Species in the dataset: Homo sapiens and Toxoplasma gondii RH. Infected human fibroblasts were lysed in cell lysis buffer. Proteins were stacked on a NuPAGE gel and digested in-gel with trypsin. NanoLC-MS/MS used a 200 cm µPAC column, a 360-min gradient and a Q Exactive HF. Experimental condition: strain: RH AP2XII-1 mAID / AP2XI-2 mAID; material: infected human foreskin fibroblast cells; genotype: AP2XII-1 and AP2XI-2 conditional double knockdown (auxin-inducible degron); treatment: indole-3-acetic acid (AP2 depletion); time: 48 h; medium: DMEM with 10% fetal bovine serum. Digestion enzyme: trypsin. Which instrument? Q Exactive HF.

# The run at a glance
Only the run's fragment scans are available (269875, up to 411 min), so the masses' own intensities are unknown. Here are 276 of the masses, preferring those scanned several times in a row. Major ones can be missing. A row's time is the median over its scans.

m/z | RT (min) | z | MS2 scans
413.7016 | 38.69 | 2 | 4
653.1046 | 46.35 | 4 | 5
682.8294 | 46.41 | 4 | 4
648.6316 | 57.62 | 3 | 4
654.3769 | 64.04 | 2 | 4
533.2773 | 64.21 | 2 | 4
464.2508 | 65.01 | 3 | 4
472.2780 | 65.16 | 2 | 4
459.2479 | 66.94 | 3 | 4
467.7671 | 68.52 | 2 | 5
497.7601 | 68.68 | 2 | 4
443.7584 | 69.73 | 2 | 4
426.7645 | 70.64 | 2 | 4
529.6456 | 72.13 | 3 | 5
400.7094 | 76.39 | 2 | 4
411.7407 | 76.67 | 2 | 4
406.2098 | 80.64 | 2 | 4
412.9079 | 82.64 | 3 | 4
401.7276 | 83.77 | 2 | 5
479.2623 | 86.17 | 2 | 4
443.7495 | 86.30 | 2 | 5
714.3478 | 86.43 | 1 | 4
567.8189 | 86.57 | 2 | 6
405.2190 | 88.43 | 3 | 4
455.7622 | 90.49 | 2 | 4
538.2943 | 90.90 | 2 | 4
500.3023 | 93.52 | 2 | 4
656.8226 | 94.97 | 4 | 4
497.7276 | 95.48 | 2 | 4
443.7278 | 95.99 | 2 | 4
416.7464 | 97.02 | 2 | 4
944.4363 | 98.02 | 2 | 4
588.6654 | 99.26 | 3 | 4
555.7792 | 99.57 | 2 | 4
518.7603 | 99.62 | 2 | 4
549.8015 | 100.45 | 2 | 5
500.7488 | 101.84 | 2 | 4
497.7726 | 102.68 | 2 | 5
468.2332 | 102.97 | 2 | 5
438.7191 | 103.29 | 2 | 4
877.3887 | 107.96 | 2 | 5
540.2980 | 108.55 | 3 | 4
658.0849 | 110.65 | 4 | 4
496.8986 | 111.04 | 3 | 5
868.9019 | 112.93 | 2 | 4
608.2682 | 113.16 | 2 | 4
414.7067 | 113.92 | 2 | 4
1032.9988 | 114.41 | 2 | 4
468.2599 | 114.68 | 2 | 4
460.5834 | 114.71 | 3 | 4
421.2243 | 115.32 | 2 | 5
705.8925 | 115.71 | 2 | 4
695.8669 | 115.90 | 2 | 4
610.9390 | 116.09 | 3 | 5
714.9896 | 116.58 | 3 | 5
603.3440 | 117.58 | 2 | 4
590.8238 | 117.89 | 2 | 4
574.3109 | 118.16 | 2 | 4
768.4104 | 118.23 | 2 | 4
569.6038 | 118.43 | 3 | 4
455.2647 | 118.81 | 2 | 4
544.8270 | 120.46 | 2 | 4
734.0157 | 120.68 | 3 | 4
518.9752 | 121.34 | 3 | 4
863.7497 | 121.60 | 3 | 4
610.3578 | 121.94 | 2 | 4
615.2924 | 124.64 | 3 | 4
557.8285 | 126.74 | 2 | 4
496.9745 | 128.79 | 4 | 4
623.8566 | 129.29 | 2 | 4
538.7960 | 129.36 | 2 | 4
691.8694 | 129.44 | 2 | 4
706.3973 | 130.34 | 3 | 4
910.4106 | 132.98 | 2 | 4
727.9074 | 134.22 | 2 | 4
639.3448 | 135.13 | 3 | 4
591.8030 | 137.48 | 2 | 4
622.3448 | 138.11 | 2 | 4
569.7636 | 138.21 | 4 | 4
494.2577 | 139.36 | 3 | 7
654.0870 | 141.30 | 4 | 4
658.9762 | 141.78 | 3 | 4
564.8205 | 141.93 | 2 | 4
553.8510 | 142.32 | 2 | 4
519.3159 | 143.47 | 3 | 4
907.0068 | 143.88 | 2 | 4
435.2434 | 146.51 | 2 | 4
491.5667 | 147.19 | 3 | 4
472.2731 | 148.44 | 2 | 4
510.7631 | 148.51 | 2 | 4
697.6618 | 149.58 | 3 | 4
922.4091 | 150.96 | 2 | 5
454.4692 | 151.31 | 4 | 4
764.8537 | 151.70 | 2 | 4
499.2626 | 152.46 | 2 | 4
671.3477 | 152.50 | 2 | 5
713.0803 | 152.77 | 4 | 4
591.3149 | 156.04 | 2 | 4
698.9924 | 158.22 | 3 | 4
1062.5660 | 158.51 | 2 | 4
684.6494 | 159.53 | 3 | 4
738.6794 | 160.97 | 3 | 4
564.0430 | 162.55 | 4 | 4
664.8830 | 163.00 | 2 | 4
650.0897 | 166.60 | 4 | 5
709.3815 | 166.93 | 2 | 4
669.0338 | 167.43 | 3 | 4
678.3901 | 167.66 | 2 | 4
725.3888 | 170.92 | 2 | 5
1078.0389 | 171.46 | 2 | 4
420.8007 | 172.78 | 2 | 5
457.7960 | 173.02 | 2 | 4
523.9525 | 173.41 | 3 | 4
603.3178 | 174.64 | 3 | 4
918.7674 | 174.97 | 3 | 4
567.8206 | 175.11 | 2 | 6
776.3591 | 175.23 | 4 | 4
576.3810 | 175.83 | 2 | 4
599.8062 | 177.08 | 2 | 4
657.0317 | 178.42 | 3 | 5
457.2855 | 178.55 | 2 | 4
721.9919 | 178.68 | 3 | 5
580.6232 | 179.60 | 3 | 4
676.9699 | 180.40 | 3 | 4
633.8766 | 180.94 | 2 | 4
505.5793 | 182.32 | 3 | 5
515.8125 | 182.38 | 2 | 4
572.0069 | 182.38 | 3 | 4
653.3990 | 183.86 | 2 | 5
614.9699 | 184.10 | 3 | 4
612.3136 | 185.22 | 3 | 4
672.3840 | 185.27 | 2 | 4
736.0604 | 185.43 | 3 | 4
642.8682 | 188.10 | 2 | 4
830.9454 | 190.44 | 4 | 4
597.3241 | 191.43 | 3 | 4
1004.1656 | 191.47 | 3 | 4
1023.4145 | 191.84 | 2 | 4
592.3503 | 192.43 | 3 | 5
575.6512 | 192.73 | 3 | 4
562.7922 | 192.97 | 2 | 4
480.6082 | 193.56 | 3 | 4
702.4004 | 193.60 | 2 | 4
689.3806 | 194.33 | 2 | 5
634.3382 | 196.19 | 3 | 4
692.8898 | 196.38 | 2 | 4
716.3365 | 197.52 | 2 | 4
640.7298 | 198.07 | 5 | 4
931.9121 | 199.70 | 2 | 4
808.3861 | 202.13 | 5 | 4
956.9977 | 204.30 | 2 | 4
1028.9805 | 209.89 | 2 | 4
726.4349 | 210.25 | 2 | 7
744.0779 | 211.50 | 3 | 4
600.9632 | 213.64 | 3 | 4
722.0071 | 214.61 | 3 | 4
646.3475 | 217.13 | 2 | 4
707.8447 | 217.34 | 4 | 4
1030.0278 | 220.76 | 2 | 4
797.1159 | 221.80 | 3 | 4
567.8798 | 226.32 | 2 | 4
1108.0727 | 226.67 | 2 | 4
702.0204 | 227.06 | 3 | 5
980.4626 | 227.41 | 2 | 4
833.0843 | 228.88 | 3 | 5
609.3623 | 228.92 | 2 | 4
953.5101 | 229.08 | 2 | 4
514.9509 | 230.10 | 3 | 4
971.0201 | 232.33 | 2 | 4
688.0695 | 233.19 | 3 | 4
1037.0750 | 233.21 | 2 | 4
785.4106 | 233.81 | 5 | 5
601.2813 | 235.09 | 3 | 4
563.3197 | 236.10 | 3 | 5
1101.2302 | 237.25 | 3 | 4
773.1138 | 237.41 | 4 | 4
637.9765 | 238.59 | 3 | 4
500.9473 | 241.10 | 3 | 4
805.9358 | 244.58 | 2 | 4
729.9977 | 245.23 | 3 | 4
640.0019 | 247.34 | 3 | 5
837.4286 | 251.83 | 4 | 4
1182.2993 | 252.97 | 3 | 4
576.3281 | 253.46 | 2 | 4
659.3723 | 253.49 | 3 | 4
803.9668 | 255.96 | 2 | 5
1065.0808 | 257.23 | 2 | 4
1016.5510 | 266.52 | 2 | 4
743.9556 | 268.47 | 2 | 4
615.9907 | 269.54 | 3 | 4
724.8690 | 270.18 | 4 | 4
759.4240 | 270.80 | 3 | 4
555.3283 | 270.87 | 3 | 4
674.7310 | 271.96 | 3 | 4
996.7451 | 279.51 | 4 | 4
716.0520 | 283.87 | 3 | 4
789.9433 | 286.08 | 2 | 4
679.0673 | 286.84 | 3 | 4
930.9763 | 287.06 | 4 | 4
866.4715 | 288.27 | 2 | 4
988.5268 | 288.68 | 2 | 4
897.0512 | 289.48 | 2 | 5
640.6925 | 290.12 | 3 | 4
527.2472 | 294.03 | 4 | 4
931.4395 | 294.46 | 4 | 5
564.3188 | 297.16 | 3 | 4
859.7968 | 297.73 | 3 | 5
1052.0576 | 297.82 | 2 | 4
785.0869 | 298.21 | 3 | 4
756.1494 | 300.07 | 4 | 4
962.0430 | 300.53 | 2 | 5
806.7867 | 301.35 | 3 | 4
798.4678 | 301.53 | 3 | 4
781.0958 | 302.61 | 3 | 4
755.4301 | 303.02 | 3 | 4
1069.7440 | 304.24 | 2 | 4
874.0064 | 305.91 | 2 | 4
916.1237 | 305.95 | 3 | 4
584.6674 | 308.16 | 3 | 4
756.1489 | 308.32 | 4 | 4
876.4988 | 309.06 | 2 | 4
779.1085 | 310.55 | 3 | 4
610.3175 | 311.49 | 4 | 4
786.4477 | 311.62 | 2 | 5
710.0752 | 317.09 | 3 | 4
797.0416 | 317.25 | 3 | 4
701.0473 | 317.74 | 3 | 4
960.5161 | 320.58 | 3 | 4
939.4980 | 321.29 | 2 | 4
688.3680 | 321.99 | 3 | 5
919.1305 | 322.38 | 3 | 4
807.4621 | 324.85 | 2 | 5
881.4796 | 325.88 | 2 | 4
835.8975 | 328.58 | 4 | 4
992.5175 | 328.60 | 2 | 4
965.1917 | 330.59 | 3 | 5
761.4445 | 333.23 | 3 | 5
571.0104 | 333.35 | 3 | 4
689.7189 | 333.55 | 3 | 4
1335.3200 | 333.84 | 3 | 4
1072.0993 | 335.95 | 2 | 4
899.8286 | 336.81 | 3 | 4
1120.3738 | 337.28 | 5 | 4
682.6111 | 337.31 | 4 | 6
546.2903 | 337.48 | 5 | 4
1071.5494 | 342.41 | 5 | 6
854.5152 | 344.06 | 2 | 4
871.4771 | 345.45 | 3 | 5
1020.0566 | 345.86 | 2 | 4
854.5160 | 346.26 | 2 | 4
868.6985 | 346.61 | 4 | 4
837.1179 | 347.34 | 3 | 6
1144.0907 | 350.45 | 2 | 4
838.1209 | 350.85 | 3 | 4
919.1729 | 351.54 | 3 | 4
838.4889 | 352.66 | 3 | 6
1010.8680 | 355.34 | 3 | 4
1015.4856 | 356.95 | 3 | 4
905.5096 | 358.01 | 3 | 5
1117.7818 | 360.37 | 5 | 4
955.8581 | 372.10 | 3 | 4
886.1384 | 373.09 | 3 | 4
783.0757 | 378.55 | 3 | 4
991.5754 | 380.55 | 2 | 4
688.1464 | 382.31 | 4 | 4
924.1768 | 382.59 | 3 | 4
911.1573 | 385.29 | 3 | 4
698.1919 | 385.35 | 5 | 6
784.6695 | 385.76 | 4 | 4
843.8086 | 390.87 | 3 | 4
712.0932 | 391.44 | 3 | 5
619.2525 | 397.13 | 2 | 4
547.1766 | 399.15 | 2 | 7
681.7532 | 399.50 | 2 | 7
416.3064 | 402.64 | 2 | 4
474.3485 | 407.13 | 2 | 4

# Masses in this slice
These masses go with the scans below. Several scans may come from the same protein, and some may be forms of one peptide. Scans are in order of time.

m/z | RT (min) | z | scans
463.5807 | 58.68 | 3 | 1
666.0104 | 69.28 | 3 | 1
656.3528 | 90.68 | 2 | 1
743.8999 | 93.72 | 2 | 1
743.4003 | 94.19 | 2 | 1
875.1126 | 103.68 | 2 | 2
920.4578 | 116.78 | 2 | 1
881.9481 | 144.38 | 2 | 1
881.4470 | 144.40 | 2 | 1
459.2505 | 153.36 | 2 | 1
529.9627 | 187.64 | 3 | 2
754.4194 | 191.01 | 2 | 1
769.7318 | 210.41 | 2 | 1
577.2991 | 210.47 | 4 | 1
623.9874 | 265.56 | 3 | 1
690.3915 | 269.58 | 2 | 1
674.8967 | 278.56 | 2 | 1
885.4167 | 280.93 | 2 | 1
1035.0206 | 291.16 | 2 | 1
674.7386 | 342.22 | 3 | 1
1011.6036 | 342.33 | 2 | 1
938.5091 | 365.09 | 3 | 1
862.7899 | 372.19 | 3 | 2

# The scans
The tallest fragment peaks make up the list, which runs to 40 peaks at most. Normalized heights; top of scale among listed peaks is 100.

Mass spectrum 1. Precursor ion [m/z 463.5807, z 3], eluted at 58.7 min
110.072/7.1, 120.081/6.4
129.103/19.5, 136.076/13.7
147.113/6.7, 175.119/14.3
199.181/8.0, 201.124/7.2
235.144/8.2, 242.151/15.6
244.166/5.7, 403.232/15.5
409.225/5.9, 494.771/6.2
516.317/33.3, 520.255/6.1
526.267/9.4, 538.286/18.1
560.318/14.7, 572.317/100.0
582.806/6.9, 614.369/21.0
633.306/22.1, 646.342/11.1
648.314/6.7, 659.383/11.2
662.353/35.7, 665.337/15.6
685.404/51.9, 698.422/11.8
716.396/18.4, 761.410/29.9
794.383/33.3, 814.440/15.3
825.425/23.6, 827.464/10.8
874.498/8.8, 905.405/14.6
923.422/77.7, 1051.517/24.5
Top candidate: EALSNLKEEVEK
Estimated confidence: 0.90
Identified fragments: 129.103 is y1-H2O, 147.113 is y1, 494.771 is y8^2, 538.286 is y9^2, 633.306 is y5, 761.410 is y6, 874.498 is y7

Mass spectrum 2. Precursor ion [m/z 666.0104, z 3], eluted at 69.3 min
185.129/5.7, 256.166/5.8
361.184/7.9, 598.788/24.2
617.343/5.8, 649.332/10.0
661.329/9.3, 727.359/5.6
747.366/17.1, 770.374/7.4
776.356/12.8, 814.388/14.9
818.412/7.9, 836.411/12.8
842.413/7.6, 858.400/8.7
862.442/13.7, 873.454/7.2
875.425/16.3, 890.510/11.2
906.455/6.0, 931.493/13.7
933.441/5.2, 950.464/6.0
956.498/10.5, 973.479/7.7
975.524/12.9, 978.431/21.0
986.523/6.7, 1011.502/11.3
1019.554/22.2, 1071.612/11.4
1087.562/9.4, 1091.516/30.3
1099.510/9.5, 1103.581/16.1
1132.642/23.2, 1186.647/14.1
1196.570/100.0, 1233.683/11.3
Top candidate: LAALSSSGLPSHQSLADGER
Estimated confidence: 0.90
Identified fragments: 185.129 is b2, 256.166 is b3, 361.184 is y3, 598.788 is y11^2, 727.359 is y14^2, 747.366 is y7, 814.388 is y16^2, 858.400 is y8-NH3, 875.425 is y8, 906.455 is y18^2, 1099.510 is y10, 1103.581 is b12-H2O, 1196.570 is y11

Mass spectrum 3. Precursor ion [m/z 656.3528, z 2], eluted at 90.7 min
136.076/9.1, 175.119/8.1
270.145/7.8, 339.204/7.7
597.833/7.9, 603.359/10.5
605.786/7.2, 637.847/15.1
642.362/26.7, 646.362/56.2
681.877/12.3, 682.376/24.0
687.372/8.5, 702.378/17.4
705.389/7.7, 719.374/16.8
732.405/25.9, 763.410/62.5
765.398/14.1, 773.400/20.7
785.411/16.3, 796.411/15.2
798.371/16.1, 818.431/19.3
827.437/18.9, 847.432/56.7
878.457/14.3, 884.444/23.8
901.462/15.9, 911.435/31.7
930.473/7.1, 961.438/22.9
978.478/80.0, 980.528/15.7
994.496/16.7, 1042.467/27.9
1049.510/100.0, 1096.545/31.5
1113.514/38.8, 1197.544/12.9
Top candidate: unknown

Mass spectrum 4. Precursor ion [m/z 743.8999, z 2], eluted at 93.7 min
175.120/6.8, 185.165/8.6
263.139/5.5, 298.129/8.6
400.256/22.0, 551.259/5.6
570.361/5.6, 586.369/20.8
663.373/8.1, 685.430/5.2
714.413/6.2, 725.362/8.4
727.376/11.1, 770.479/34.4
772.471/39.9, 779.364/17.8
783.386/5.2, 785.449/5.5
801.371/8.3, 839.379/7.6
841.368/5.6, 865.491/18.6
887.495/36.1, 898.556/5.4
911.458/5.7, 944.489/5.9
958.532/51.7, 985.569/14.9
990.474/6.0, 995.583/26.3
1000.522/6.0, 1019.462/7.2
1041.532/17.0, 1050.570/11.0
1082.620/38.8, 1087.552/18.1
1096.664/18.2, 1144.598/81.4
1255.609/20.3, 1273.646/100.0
Top candidate: IVEGEADSVGALGLR as its M+1 isotope
Estimated confidence: 0.99
Identified fragments: 175.120 is y1, 185.165 is a2, 586.369 is y6, 685.430 is y7, 772.471 is y8, 801.371 is b8, 887.495 is y9, 958.532 is y10, 1144.598 is y12, 1273.646 is y13

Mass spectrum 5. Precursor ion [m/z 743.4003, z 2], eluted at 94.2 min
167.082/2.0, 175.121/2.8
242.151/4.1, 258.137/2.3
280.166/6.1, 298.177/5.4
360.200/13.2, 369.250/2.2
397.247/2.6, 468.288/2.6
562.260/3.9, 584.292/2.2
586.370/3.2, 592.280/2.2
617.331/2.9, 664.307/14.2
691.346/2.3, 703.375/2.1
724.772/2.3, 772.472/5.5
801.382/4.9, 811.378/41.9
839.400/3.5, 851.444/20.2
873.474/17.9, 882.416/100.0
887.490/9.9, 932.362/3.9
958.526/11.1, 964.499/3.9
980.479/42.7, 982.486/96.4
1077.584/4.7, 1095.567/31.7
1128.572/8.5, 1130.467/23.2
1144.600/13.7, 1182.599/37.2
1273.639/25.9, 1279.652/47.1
Top candidate: IVEGEADSVGALGLR
Estimated confidence: 0.99
Identified fragments: 175.121 is y1, 242.151 is internal GAL, 586.370 is y6, 772.472 is y8, 882.416 is b9-H2O, 887.490 is y9, 958.526 is y10, 1144.600 is y12, 1273.639 is y13

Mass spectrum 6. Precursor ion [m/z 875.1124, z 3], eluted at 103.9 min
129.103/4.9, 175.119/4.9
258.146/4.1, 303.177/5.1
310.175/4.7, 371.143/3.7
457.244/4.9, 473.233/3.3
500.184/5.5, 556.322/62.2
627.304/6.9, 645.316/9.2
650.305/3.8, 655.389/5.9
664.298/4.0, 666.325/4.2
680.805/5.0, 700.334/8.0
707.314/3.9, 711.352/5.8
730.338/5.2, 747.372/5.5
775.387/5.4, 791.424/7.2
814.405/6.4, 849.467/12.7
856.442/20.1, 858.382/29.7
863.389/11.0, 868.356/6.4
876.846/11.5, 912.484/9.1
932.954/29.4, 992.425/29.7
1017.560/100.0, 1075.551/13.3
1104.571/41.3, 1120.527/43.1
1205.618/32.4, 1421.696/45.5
Top candidate: none found

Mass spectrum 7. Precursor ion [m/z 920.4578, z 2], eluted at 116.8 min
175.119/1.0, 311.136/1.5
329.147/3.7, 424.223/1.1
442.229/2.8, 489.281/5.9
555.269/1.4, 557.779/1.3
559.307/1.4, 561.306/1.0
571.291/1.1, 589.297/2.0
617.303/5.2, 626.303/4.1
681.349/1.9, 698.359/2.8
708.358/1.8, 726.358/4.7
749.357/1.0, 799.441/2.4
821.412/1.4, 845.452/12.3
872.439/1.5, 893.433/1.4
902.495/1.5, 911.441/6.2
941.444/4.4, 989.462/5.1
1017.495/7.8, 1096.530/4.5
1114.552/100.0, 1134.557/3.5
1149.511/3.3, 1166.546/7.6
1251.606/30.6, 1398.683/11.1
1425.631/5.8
Top candidate: EAQLFHPGDLQDLSNR
Estimated confidence: 0.99
Identified fragments: 175.119 is y1, 311.136 is b3-H2O, 329.147 is b3, 424.223 is b4-H2O, 442.229 is b4, 489.281 is y4, 557.779 is y10^2, 561.306 is a5, 571.291 is b5-H2O, 589.297 is b5, 617.303 is y11-H2O^2, 626.303 is y11^2, 698.359 is a6, 708.358 is b6-H2O, 726.358 is b6, 845.452 is y7, 911.441 is precursor-H2O^2, 1017.495 is y9, 1096.530 is y10-H2O, 1114.552 is y10, 1251.606 is y11, 1398.683 is y12

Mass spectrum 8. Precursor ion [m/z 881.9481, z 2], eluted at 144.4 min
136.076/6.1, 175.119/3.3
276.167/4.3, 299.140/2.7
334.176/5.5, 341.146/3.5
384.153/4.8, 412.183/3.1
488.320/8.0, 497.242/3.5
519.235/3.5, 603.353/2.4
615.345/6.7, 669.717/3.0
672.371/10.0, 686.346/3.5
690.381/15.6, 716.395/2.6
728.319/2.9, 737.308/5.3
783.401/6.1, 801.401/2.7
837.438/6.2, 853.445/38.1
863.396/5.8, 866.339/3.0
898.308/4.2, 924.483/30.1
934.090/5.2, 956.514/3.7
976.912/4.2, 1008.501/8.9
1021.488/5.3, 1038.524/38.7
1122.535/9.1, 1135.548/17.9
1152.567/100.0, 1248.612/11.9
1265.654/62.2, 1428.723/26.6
Top candidate: IGYYLNNAYSDTVLR as its M+1 isotope
Estimated confidence: 0.99
Identified fragments: 136.076 is imm. Y, 175.119 is y1, 334.176 is b3, 488.320 is y4, 497.242 is b4, 603.353 is y5, 672.371 is y6-H2O, 690.381 is y6, 853.445 is y7, 924.483 is y8, 1021.488 is y9-NH3, 1038.524 is y9, 1135.548 is y10-NH3, 1152.567 is y10, 1265.654 is y11, 1428.723 is y12

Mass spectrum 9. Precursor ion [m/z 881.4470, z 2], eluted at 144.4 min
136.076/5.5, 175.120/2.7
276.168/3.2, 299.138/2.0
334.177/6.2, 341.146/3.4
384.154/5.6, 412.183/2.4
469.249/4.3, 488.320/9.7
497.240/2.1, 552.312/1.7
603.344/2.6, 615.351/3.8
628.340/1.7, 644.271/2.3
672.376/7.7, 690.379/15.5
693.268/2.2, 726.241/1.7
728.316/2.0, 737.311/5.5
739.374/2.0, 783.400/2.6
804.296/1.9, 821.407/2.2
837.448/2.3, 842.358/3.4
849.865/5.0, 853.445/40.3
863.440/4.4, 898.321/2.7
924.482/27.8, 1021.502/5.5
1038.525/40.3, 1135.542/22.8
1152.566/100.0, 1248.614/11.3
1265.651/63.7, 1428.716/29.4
Top candidate: IGYYLNNAYSDTVLR
Estimated confidence: 0.99
Identified fragments: 136.076 is imm. Y, 175.120 is y1, 334.177 is b3, 384.154 is internal GYY, 469.249 is a4, 488.320 is y4, 497.240 is b4, 603.344 is y5, 672.376 is y6-H2O, 690.379 is y6, 853.445 is y7, 924.482 is y8, 1021.502 is y9-NH3, 1038.525 is y9, 1135.542 is y10-NH3, 1152.566 is y10, 1248.614 is y11-NH3, 1265.651 is y11, 1428.716 is y12

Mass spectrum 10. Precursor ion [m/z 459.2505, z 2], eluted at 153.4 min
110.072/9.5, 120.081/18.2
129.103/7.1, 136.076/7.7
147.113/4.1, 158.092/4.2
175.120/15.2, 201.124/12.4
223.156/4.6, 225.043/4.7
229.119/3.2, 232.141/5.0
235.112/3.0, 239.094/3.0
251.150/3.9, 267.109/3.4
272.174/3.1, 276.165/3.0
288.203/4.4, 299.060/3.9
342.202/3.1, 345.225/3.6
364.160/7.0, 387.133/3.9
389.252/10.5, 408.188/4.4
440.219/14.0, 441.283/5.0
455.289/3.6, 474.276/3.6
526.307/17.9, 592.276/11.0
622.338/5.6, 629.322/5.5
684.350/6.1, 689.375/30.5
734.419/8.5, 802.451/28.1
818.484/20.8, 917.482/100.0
Top candidate: DIILQC[Carbamidomethyl]R
Estimated confidence: 0.70
Not ruled out: something else, 0.30
Identified fragments: 158.092 is y1-NH3, 175.120 is y1, 201.124 is a2, 229.119 is b2, 342.202 is b3, 455.289 is b4, 689.375 is y5, 802.451 is y6, 917.482 is precursor

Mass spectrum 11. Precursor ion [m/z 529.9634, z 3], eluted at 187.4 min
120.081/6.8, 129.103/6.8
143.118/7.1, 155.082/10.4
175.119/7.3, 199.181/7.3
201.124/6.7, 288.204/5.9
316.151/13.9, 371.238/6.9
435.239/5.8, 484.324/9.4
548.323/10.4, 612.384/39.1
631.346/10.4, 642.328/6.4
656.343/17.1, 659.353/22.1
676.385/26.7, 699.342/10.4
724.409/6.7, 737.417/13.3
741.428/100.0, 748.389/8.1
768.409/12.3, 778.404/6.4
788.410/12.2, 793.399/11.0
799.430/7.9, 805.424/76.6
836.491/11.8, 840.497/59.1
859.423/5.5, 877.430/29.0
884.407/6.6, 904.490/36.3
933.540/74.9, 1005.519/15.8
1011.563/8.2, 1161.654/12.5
Top candidate: AVVAELKEEMDLLK
Estimated confidence: 0.60
Not ruled out: something else, 0.40
Identified fragments: 129.103 is y1-H2O, 143.118 is a2, 748.389 is y6, 840.497 is b8, 859.423 is y7-H2O, 877.430 is y7, 1005.519 is y8

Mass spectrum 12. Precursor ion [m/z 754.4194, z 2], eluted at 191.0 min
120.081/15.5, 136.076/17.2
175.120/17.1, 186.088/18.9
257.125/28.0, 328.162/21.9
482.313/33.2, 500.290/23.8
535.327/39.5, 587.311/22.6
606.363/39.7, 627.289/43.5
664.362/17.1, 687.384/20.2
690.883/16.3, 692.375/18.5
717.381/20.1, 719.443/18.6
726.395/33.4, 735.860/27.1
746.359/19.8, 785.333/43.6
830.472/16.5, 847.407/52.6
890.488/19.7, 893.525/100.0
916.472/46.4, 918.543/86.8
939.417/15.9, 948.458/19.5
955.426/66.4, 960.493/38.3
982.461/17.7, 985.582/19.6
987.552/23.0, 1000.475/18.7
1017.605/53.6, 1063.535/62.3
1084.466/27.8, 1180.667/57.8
Top candidate: NAAAYVAQIAFLQK
Estimated confidence: 0.99
Identified fragments: 120.081 is imm. F, 136.076 is imm. Y, 186.088 is b2, 257.125 is b3, 328.162 is b4, 535.327 is y4, 606.363 is y5, 719.443 is y6, 830.472 is y7-NH3, 918.543 is y8, 1017.605 is y9, 1180.667 is y10

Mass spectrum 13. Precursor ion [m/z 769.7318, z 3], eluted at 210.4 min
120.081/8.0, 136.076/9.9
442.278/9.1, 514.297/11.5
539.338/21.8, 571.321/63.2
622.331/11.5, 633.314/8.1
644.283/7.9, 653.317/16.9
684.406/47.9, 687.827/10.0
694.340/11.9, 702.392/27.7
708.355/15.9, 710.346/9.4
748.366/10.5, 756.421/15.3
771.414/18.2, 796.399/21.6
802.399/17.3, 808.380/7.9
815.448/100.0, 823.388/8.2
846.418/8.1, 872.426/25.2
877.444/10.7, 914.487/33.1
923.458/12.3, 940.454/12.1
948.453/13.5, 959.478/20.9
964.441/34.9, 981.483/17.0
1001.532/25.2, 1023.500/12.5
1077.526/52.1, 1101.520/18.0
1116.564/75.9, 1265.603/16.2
Top candidate: KKEEGGGDYLLDSVMLGPIER as its M+1 isotope
Estimated confidence: 0.90
Identified fragments: 136.076 is imm. Y, 514.297 is y4, 571.321 is y5, 653.317 is b12^2, 684.406 is y6, 687.827 is b13-H2O^2, 802.399 is y14-NH3^2, 815.448 is y7, 964.441 is b9, 1077.526 is b10, 1116.564 is y10

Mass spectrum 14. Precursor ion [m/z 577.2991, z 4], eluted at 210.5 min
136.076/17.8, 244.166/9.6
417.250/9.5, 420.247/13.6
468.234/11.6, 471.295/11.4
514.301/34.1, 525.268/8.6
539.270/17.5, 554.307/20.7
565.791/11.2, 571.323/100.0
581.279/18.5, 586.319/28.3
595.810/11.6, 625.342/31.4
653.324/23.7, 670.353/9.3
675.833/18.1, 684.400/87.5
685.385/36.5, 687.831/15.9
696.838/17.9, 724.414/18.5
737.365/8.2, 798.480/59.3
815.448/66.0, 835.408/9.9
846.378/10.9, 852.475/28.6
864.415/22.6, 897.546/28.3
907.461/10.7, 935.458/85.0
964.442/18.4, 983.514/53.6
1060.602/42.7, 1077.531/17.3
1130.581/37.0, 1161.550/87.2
Top candidate: KKEEGGGDYLLDSVMLGPIER
Estimated confidence: 0.99
Identified fragments: 136.076 is imm. Y, 417.250 is y3, 514.301 is y4, 539.270 is b10^2, 571.323 is y5, 595.810 is b11^2, 653.324 is b12^2, 684.400 is y6, 687.831 is b13-H2O^2, 696.838 is b13^2, 737.365 is b14-H2O^2, 815.448 is y7, 964.442 is b9, 1077.531 is b10

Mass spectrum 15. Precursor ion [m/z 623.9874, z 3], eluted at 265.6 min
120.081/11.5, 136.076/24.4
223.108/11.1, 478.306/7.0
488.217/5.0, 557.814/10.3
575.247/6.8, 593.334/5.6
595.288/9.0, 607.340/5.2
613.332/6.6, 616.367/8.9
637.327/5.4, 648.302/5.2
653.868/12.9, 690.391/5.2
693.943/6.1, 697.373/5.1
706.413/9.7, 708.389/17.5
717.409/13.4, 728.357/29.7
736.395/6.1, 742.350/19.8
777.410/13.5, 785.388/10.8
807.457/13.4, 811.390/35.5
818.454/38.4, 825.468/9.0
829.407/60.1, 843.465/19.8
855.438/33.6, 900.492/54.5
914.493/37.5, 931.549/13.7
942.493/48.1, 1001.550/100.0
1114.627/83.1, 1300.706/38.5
Top candidate: YSGDFSVITGHLDAFLK
Estimated confidence: 0.99
Identified fragments: 120.081 is imm. F, 136.076 is imm. Y, 223.108 is a2, 478.306 is y4, 557.814 is y10^2, 593.334 is y5, 607.340 is y11^2, 706.413 is y6, 825.468 is y7-H2O, 843.465 is y7, 900.492 is y8, 1001.550 is y9, 1114.627 is y10, 1300.706 is y12

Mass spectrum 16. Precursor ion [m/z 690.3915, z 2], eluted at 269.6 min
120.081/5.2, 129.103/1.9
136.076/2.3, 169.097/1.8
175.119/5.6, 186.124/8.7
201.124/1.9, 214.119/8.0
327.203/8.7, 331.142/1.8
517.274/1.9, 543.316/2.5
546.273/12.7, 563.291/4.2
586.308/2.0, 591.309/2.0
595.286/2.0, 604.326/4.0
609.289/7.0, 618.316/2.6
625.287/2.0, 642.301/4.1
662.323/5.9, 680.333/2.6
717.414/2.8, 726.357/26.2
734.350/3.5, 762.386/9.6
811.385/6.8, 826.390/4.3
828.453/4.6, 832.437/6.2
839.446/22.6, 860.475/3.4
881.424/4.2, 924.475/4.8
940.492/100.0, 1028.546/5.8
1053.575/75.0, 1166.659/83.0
Top candidate: NVLITLYW[Dioxidation]LGR
Estimated confidence: 0.85
Not ruled out: something else, 0.15
Identified fragments: 136.076 is imm. Y, 175.119 is y1, 186.124 is a2, 214.119 is b2, 327.203 is b3, 546.273 is y4-NH3, 563.291 is y4, 726.357 is y5, 839.446 is y6, 940.492 is y7, 1053.575 is y8, 1166.659 is y9

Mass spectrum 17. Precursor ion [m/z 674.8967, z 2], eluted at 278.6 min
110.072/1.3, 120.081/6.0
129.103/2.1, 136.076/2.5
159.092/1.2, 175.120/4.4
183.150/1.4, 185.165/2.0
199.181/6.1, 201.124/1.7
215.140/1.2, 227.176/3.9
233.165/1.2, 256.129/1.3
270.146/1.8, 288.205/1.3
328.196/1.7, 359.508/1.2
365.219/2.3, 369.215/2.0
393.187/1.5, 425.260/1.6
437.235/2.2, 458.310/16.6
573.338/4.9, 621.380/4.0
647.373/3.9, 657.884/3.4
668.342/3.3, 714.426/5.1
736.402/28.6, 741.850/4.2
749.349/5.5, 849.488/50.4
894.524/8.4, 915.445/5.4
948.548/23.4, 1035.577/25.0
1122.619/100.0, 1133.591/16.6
Top candidate: LLSSVLYDLGLR
Estimated confidence: 0.99
Identified fragments: 136.076 is imm. Y, 175.120 is y1, 199.181 is a2, 201.124 is internal LS, 227.176 is b2, 288.205 is y2, 328.196 is y3-NH3, 458.310 is y4, 573.338 is y5, 736.402 is y6, 849.488 is y7, 948.548 is y8, 1122.619 is y10

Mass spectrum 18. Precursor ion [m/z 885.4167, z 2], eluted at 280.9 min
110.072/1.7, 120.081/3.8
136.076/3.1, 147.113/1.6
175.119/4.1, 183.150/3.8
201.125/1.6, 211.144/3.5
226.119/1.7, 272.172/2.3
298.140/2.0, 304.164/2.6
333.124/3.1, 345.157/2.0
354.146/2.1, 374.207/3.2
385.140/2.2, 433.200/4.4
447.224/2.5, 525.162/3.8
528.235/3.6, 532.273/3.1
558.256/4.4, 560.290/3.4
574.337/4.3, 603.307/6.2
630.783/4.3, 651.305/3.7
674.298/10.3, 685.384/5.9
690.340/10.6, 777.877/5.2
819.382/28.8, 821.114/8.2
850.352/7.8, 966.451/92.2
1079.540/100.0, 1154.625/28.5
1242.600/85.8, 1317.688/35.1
Top candidate: DDSPLYLFESAVEER
Estimated confidence: 0.99
Identified fragments: 120.081 is imm. F, 136.076 is imm. Y, 175.119 is y1, 183.150 is internal PL-CO, 211.144 is internal PL, 304.164 is y2, 374.207 is internal PLY, 433.200 is y3, 528.235 is b5, 532.273 is y4, 603.307 is y5, 690.340 is y6, 819.382 is y7, 966.451 is y8, 1079.540 is y9, 1242.600 is y10

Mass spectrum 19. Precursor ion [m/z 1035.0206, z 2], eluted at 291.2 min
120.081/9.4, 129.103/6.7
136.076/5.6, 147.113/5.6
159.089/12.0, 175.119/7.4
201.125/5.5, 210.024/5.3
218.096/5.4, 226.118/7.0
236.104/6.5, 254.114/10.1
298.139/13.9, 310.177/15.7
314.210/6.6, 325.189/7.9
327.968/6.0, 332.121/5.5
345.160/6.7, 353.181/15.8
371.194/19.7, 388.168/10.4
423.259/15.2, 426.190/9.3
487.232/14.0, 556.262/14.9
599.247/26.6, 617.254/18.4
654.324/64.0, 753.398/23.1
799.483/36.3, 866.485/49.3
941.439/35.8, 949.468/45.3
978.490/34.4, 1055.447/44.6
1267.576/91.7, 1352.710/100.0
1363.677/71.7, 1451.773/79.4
Top candidate: MDPSSVVGMQAVLVC[Carbamidomethyl]ALYK as its M+1 isotope
Estimated confidence: 0.90
Identified fragments: 129.103 is y1-H2O, 136.076 is imm. Y, 147.113 is y1, 310.177 is y2, 345.160 is internal C[Carbamidomethyl]AL, 371.194 is internal PSSV, 388.168 is internal GMQA, 423.259 is y3, 599.247 is b6-H2O, 617.254 is b6, 654.324 is y5, 753.398 is y6, 866.485 is y7, 1352.710 is y12, 1451.773 is y13

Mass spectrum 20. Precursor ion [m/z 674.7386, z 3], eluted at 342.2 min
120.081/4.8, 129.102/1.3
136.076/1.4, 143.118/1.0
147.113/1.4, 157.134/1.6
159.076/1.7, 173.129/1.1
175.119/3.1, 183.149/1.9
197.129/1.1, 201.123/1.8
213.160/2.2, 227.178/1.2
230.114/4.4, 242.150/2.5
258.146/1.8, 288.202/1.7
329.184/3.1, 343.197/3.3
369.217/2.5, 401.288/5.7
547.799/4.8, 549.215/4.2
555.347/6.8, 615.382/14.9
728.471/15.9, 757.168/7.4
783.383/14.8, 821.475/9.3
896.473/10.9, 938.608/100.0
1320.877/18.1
Top candidate: SAAIVLVNSTQPLLVDLLR
Estimated confidence: 0.99
Identified fragments: 159.076 is b2, 175.119 is y1, 213.160 is internal IV, 227.178 is internal LL, 230.114 is b3, 288.202 is y2, 343.197 is b4, 401.288 is y3, 555.347 is b6, 615.382 is y5, 728.471 is y6, 938.608 is y8

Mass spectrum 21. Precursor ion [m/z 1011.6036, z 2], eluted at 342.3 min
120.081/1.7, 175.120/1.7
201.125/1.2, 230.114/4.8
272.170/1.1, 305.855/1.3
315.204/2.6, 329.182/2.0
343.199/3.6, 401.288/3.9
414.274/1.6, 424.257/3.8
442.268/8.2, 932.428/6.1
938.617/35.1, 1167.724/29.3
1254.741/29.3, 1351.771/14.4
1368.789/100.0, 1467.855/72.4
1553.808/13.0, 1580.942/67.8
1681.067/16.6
The same neutral mass as scan 20, at another charge and at about the same time. Shared peaks include scan 20's b3, b4, y1 and y3.
Top candidate: SAAIVLVNSTQPLLVDLLR
Estimated confidence: 0.99
Identified fragments: 175.120 is y1, 230.114 is b3, 315.204 is a4, 343.199 is b4, 401.288 is y3, 414.274 is a5, 424.257 is b5-H2O, 442.268 is b5, 1167.724 is y10, 1254.741 is y11, 1351.771 is y12-NH3, 1368.789 is y12, 1467.855 is y13, 1580.942 is y14

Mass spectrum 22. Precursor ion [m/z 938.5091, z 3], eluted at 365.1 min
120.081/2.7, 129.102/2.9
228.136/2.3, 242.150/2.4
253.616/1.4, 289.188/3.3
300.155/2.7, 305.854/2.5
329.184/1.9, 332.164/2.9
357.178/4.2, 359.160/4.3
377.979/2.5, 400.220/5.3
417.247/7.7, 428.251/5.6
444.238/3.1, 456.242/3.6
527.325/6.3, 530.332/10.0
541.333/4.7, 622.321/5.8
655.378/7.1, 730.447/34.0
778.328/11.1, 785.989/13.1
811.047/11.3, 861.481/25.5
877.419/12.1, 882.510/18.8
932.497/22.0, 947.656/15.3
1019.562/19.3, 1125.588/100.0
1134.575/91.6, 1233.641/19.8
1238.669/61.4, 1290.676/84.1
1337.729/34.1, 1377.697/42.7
Top candidate: VKAEVQNLGGELVVSGVDSAMSLIQAAK
Estimated confidence: 0.99
Identified fragments: 129.102 is y1-H2O, 228.136 is internal VQ, 242.150 is internal IQ, 289.188 is y3, 300.155 is internal AEV, 329.184 is internal KAE, 332.164 is internal MSL, 357.178 is internal EVQ, 400.220 is y4-NH3, 417.247 is y4, 428.251 is b4, 527.325 is b5, 530.332 is y5, 655.378 is b6, 730.447 is y7, 861.481 is y8, 882.510 is b8, 932.497 is precursor-H2O^3, 1019.562 is y10, 1125.588 is b11, 1134.575 is y11, 1233.641 is y12, 1238.669 is b12, 1290.676 is y13, 1337.729 is b13, 1377.697 is y14

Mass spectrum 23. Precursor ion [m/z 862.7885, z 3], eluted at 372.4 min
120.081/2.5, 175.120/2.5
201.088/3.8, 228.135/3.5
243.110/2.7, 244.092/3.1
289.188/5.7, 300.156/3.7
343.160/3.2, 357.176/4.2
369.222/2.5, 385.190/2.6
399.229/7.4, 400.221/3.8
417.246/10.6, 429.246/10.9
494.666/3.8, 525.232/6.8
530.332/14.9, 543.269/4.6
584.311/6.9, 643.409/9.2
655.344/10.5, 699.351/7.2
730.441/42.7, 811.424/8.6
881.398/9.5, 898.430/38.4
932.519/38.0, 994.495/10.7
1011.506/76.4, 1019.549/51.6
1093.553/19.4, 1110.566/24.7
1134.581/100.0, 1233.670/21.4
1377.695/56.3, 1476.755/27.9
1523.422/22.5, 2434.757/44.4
Against scan 22, this peptide measures about 227.16 Da lighter. The peaks in common include that scan's y3, y4, y5, y7, y10, y11 and y14. Moved by the same mass: scan 22's b4 to 201.088 (b2 here), b5 to 300.156 (b3 here), b8 to 655.344 (b6 here), b11 to 898.430 (b9 here), b12 to 1011.506 (b10 here).
Top candidate: AEVQNLGGELVVSGVDSAMSLIQAAK
Estimated confidence: 0.99
Identified fragments: 201.088 is b2, 228.135 is internal VQ, 243.110 is internal QN, 244.092 is internal GGE, 289.188 is y3, 300.156 is b3, 357.176 is internal EVQ, 400.221 is y4-NH3, 417.246 is y4, 525.232 is b5-NH3, 530.332 is y5, 643.409 is y6, 655.344 is b6, 730.441 is y7, 881.398 is b9-NH3, 898.430 is b9, 932.519 is y9, 994.495 is b10-NH3, 1011.506 is b10, 1019.549 is y10, 1093.553 is b11-NH3, 1110.566 is b11, 1134.581 is y11, 1233.670 is y12, 1377.695 is y14, 1476.755 is y15

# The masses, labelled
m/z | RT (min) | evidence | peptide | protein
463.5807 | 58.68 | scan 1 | EALSNLKEEVEK | Hook protein (V4Z0C7)
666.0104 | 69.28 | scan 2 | LAALSSSGLPSHQSLADGER | Anti-silencing protein 1, putative (A0A0F7URR9)
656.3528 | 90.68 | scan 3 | unknown | -
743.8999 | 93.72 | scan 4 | IVEGEADSVGALGLR as its M+1 isotope | Hook protein (V4Z0C7)
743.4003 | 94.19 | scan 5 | IVEGEADSVGALGLR | Hook protein (V4Z0C7)
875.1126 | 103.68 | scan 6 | unknown | -
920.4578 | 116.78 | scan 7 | EAQLFHPGDLQDLSNR | LMO7
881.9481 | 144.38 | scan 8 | IGYYLNNAYSDTVLR as its M+1 isotope | Anti-silencing protein 1, putative (A0A0F7URR9)
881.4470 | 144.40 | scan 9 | IGYYLNNAYSDTVLR | Anti-silencing protein 1, putative (A0A0F7URR9)
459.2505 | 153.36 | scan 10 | DIILQC[Carbamidomethyl]R (uncertain) | LMO7 (or a close relative), if the peptide is right
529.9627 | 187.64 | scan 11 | AVVAELKEEMDLLK (uncertain) | Hook protein (V4Z0C7), if the peptide is right
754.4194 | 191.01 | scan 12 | NAAAYVAQIAFLQK | Hook protein (V4Z0C7)
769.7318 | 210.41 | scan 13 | KKEEGGGDYLLDSVMLGPIER as its M+1 isotope | Anti-silencing protein 1, putative (A0A0F7URR9)
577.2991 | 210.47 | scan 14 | KKEEGGGDYLLDSVMLGPIER | Anti-silencing protein 1, putative (A0A0F7URR9)
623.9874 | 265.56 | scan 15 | YSGDFSVITGHLDAFLK | Hook protein (V4Z0C7)
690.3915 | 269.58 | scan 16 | NVLITLYW[Dioxidation]LGR | LMO7
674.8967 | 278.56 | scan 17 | LLSSVLYDLGLR | Hook protein (V4Z0C7)
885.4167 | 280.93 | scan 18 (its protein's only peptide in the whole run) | DDSPLYLFESAVEER | Histone lysine demethylase JMJD6a (B9QAZ7) (rests on one peptide)
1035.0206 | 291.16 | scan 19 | MDPSSVVGMQAVLVC[Carbamidomethyl]ALYK as its M+1 isotope | Anti-silencing protein 1, putative (A0A0F7URR9)
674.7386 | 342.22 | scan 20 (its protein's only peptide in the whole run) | SAAIVLVNSTQPLLVDLLR | Transporter/permease protein (A0A125YZ39) (rests on one peptide)
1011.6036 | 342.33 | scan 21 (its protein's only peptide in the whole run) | SAAIVLVNSTQPLLVDLLR | Transporter/permease protein (A0A125YZ39) (rests on one peptide)
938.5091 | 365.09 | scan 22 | VKAEVQNLGGELVVSGVDSAMSLIQAAK | CTNNA1
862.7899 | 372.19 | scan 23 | AEVQNLGGELVVSGVDSAMSLIQAAK | CTNNA1

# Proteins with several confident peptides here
- Scans 1, 4, 5, 12, 15 and 17: 5 peptides of Hook protein (BN1205_082980, V4Z0C7, Toxoplasma gondii). These scans cover residues 84-100, 357-371, 396-407, 497-510 and 641-652 of its 698 residues. Scan 11 may belong here too.
- Scans 2, 8, 9, 13, 14 and 19: 4 peptides of Anti-silencing protein 1, putative (BN1205_039330, A0A0F7URR9, Toxoplasma gondii). These scans cover residues 60-79, 94-114, 131-149 and 156-170 of its 290 residues.
- Scans 7 and 16: 2 peptides of LIM domain only protein 7 (LMO7, Q8WWI1, Homo sapiens). These scans cover residues 139-154 and 168-178 of its 1683 residues. Scan 10 may belong here too.
- Scans 22 and 23: 2 peptides of Catenin alpha-1 (CTNNA1, P35221, Homo sapiens). These scans cover residues 796-823 of its 906 residues.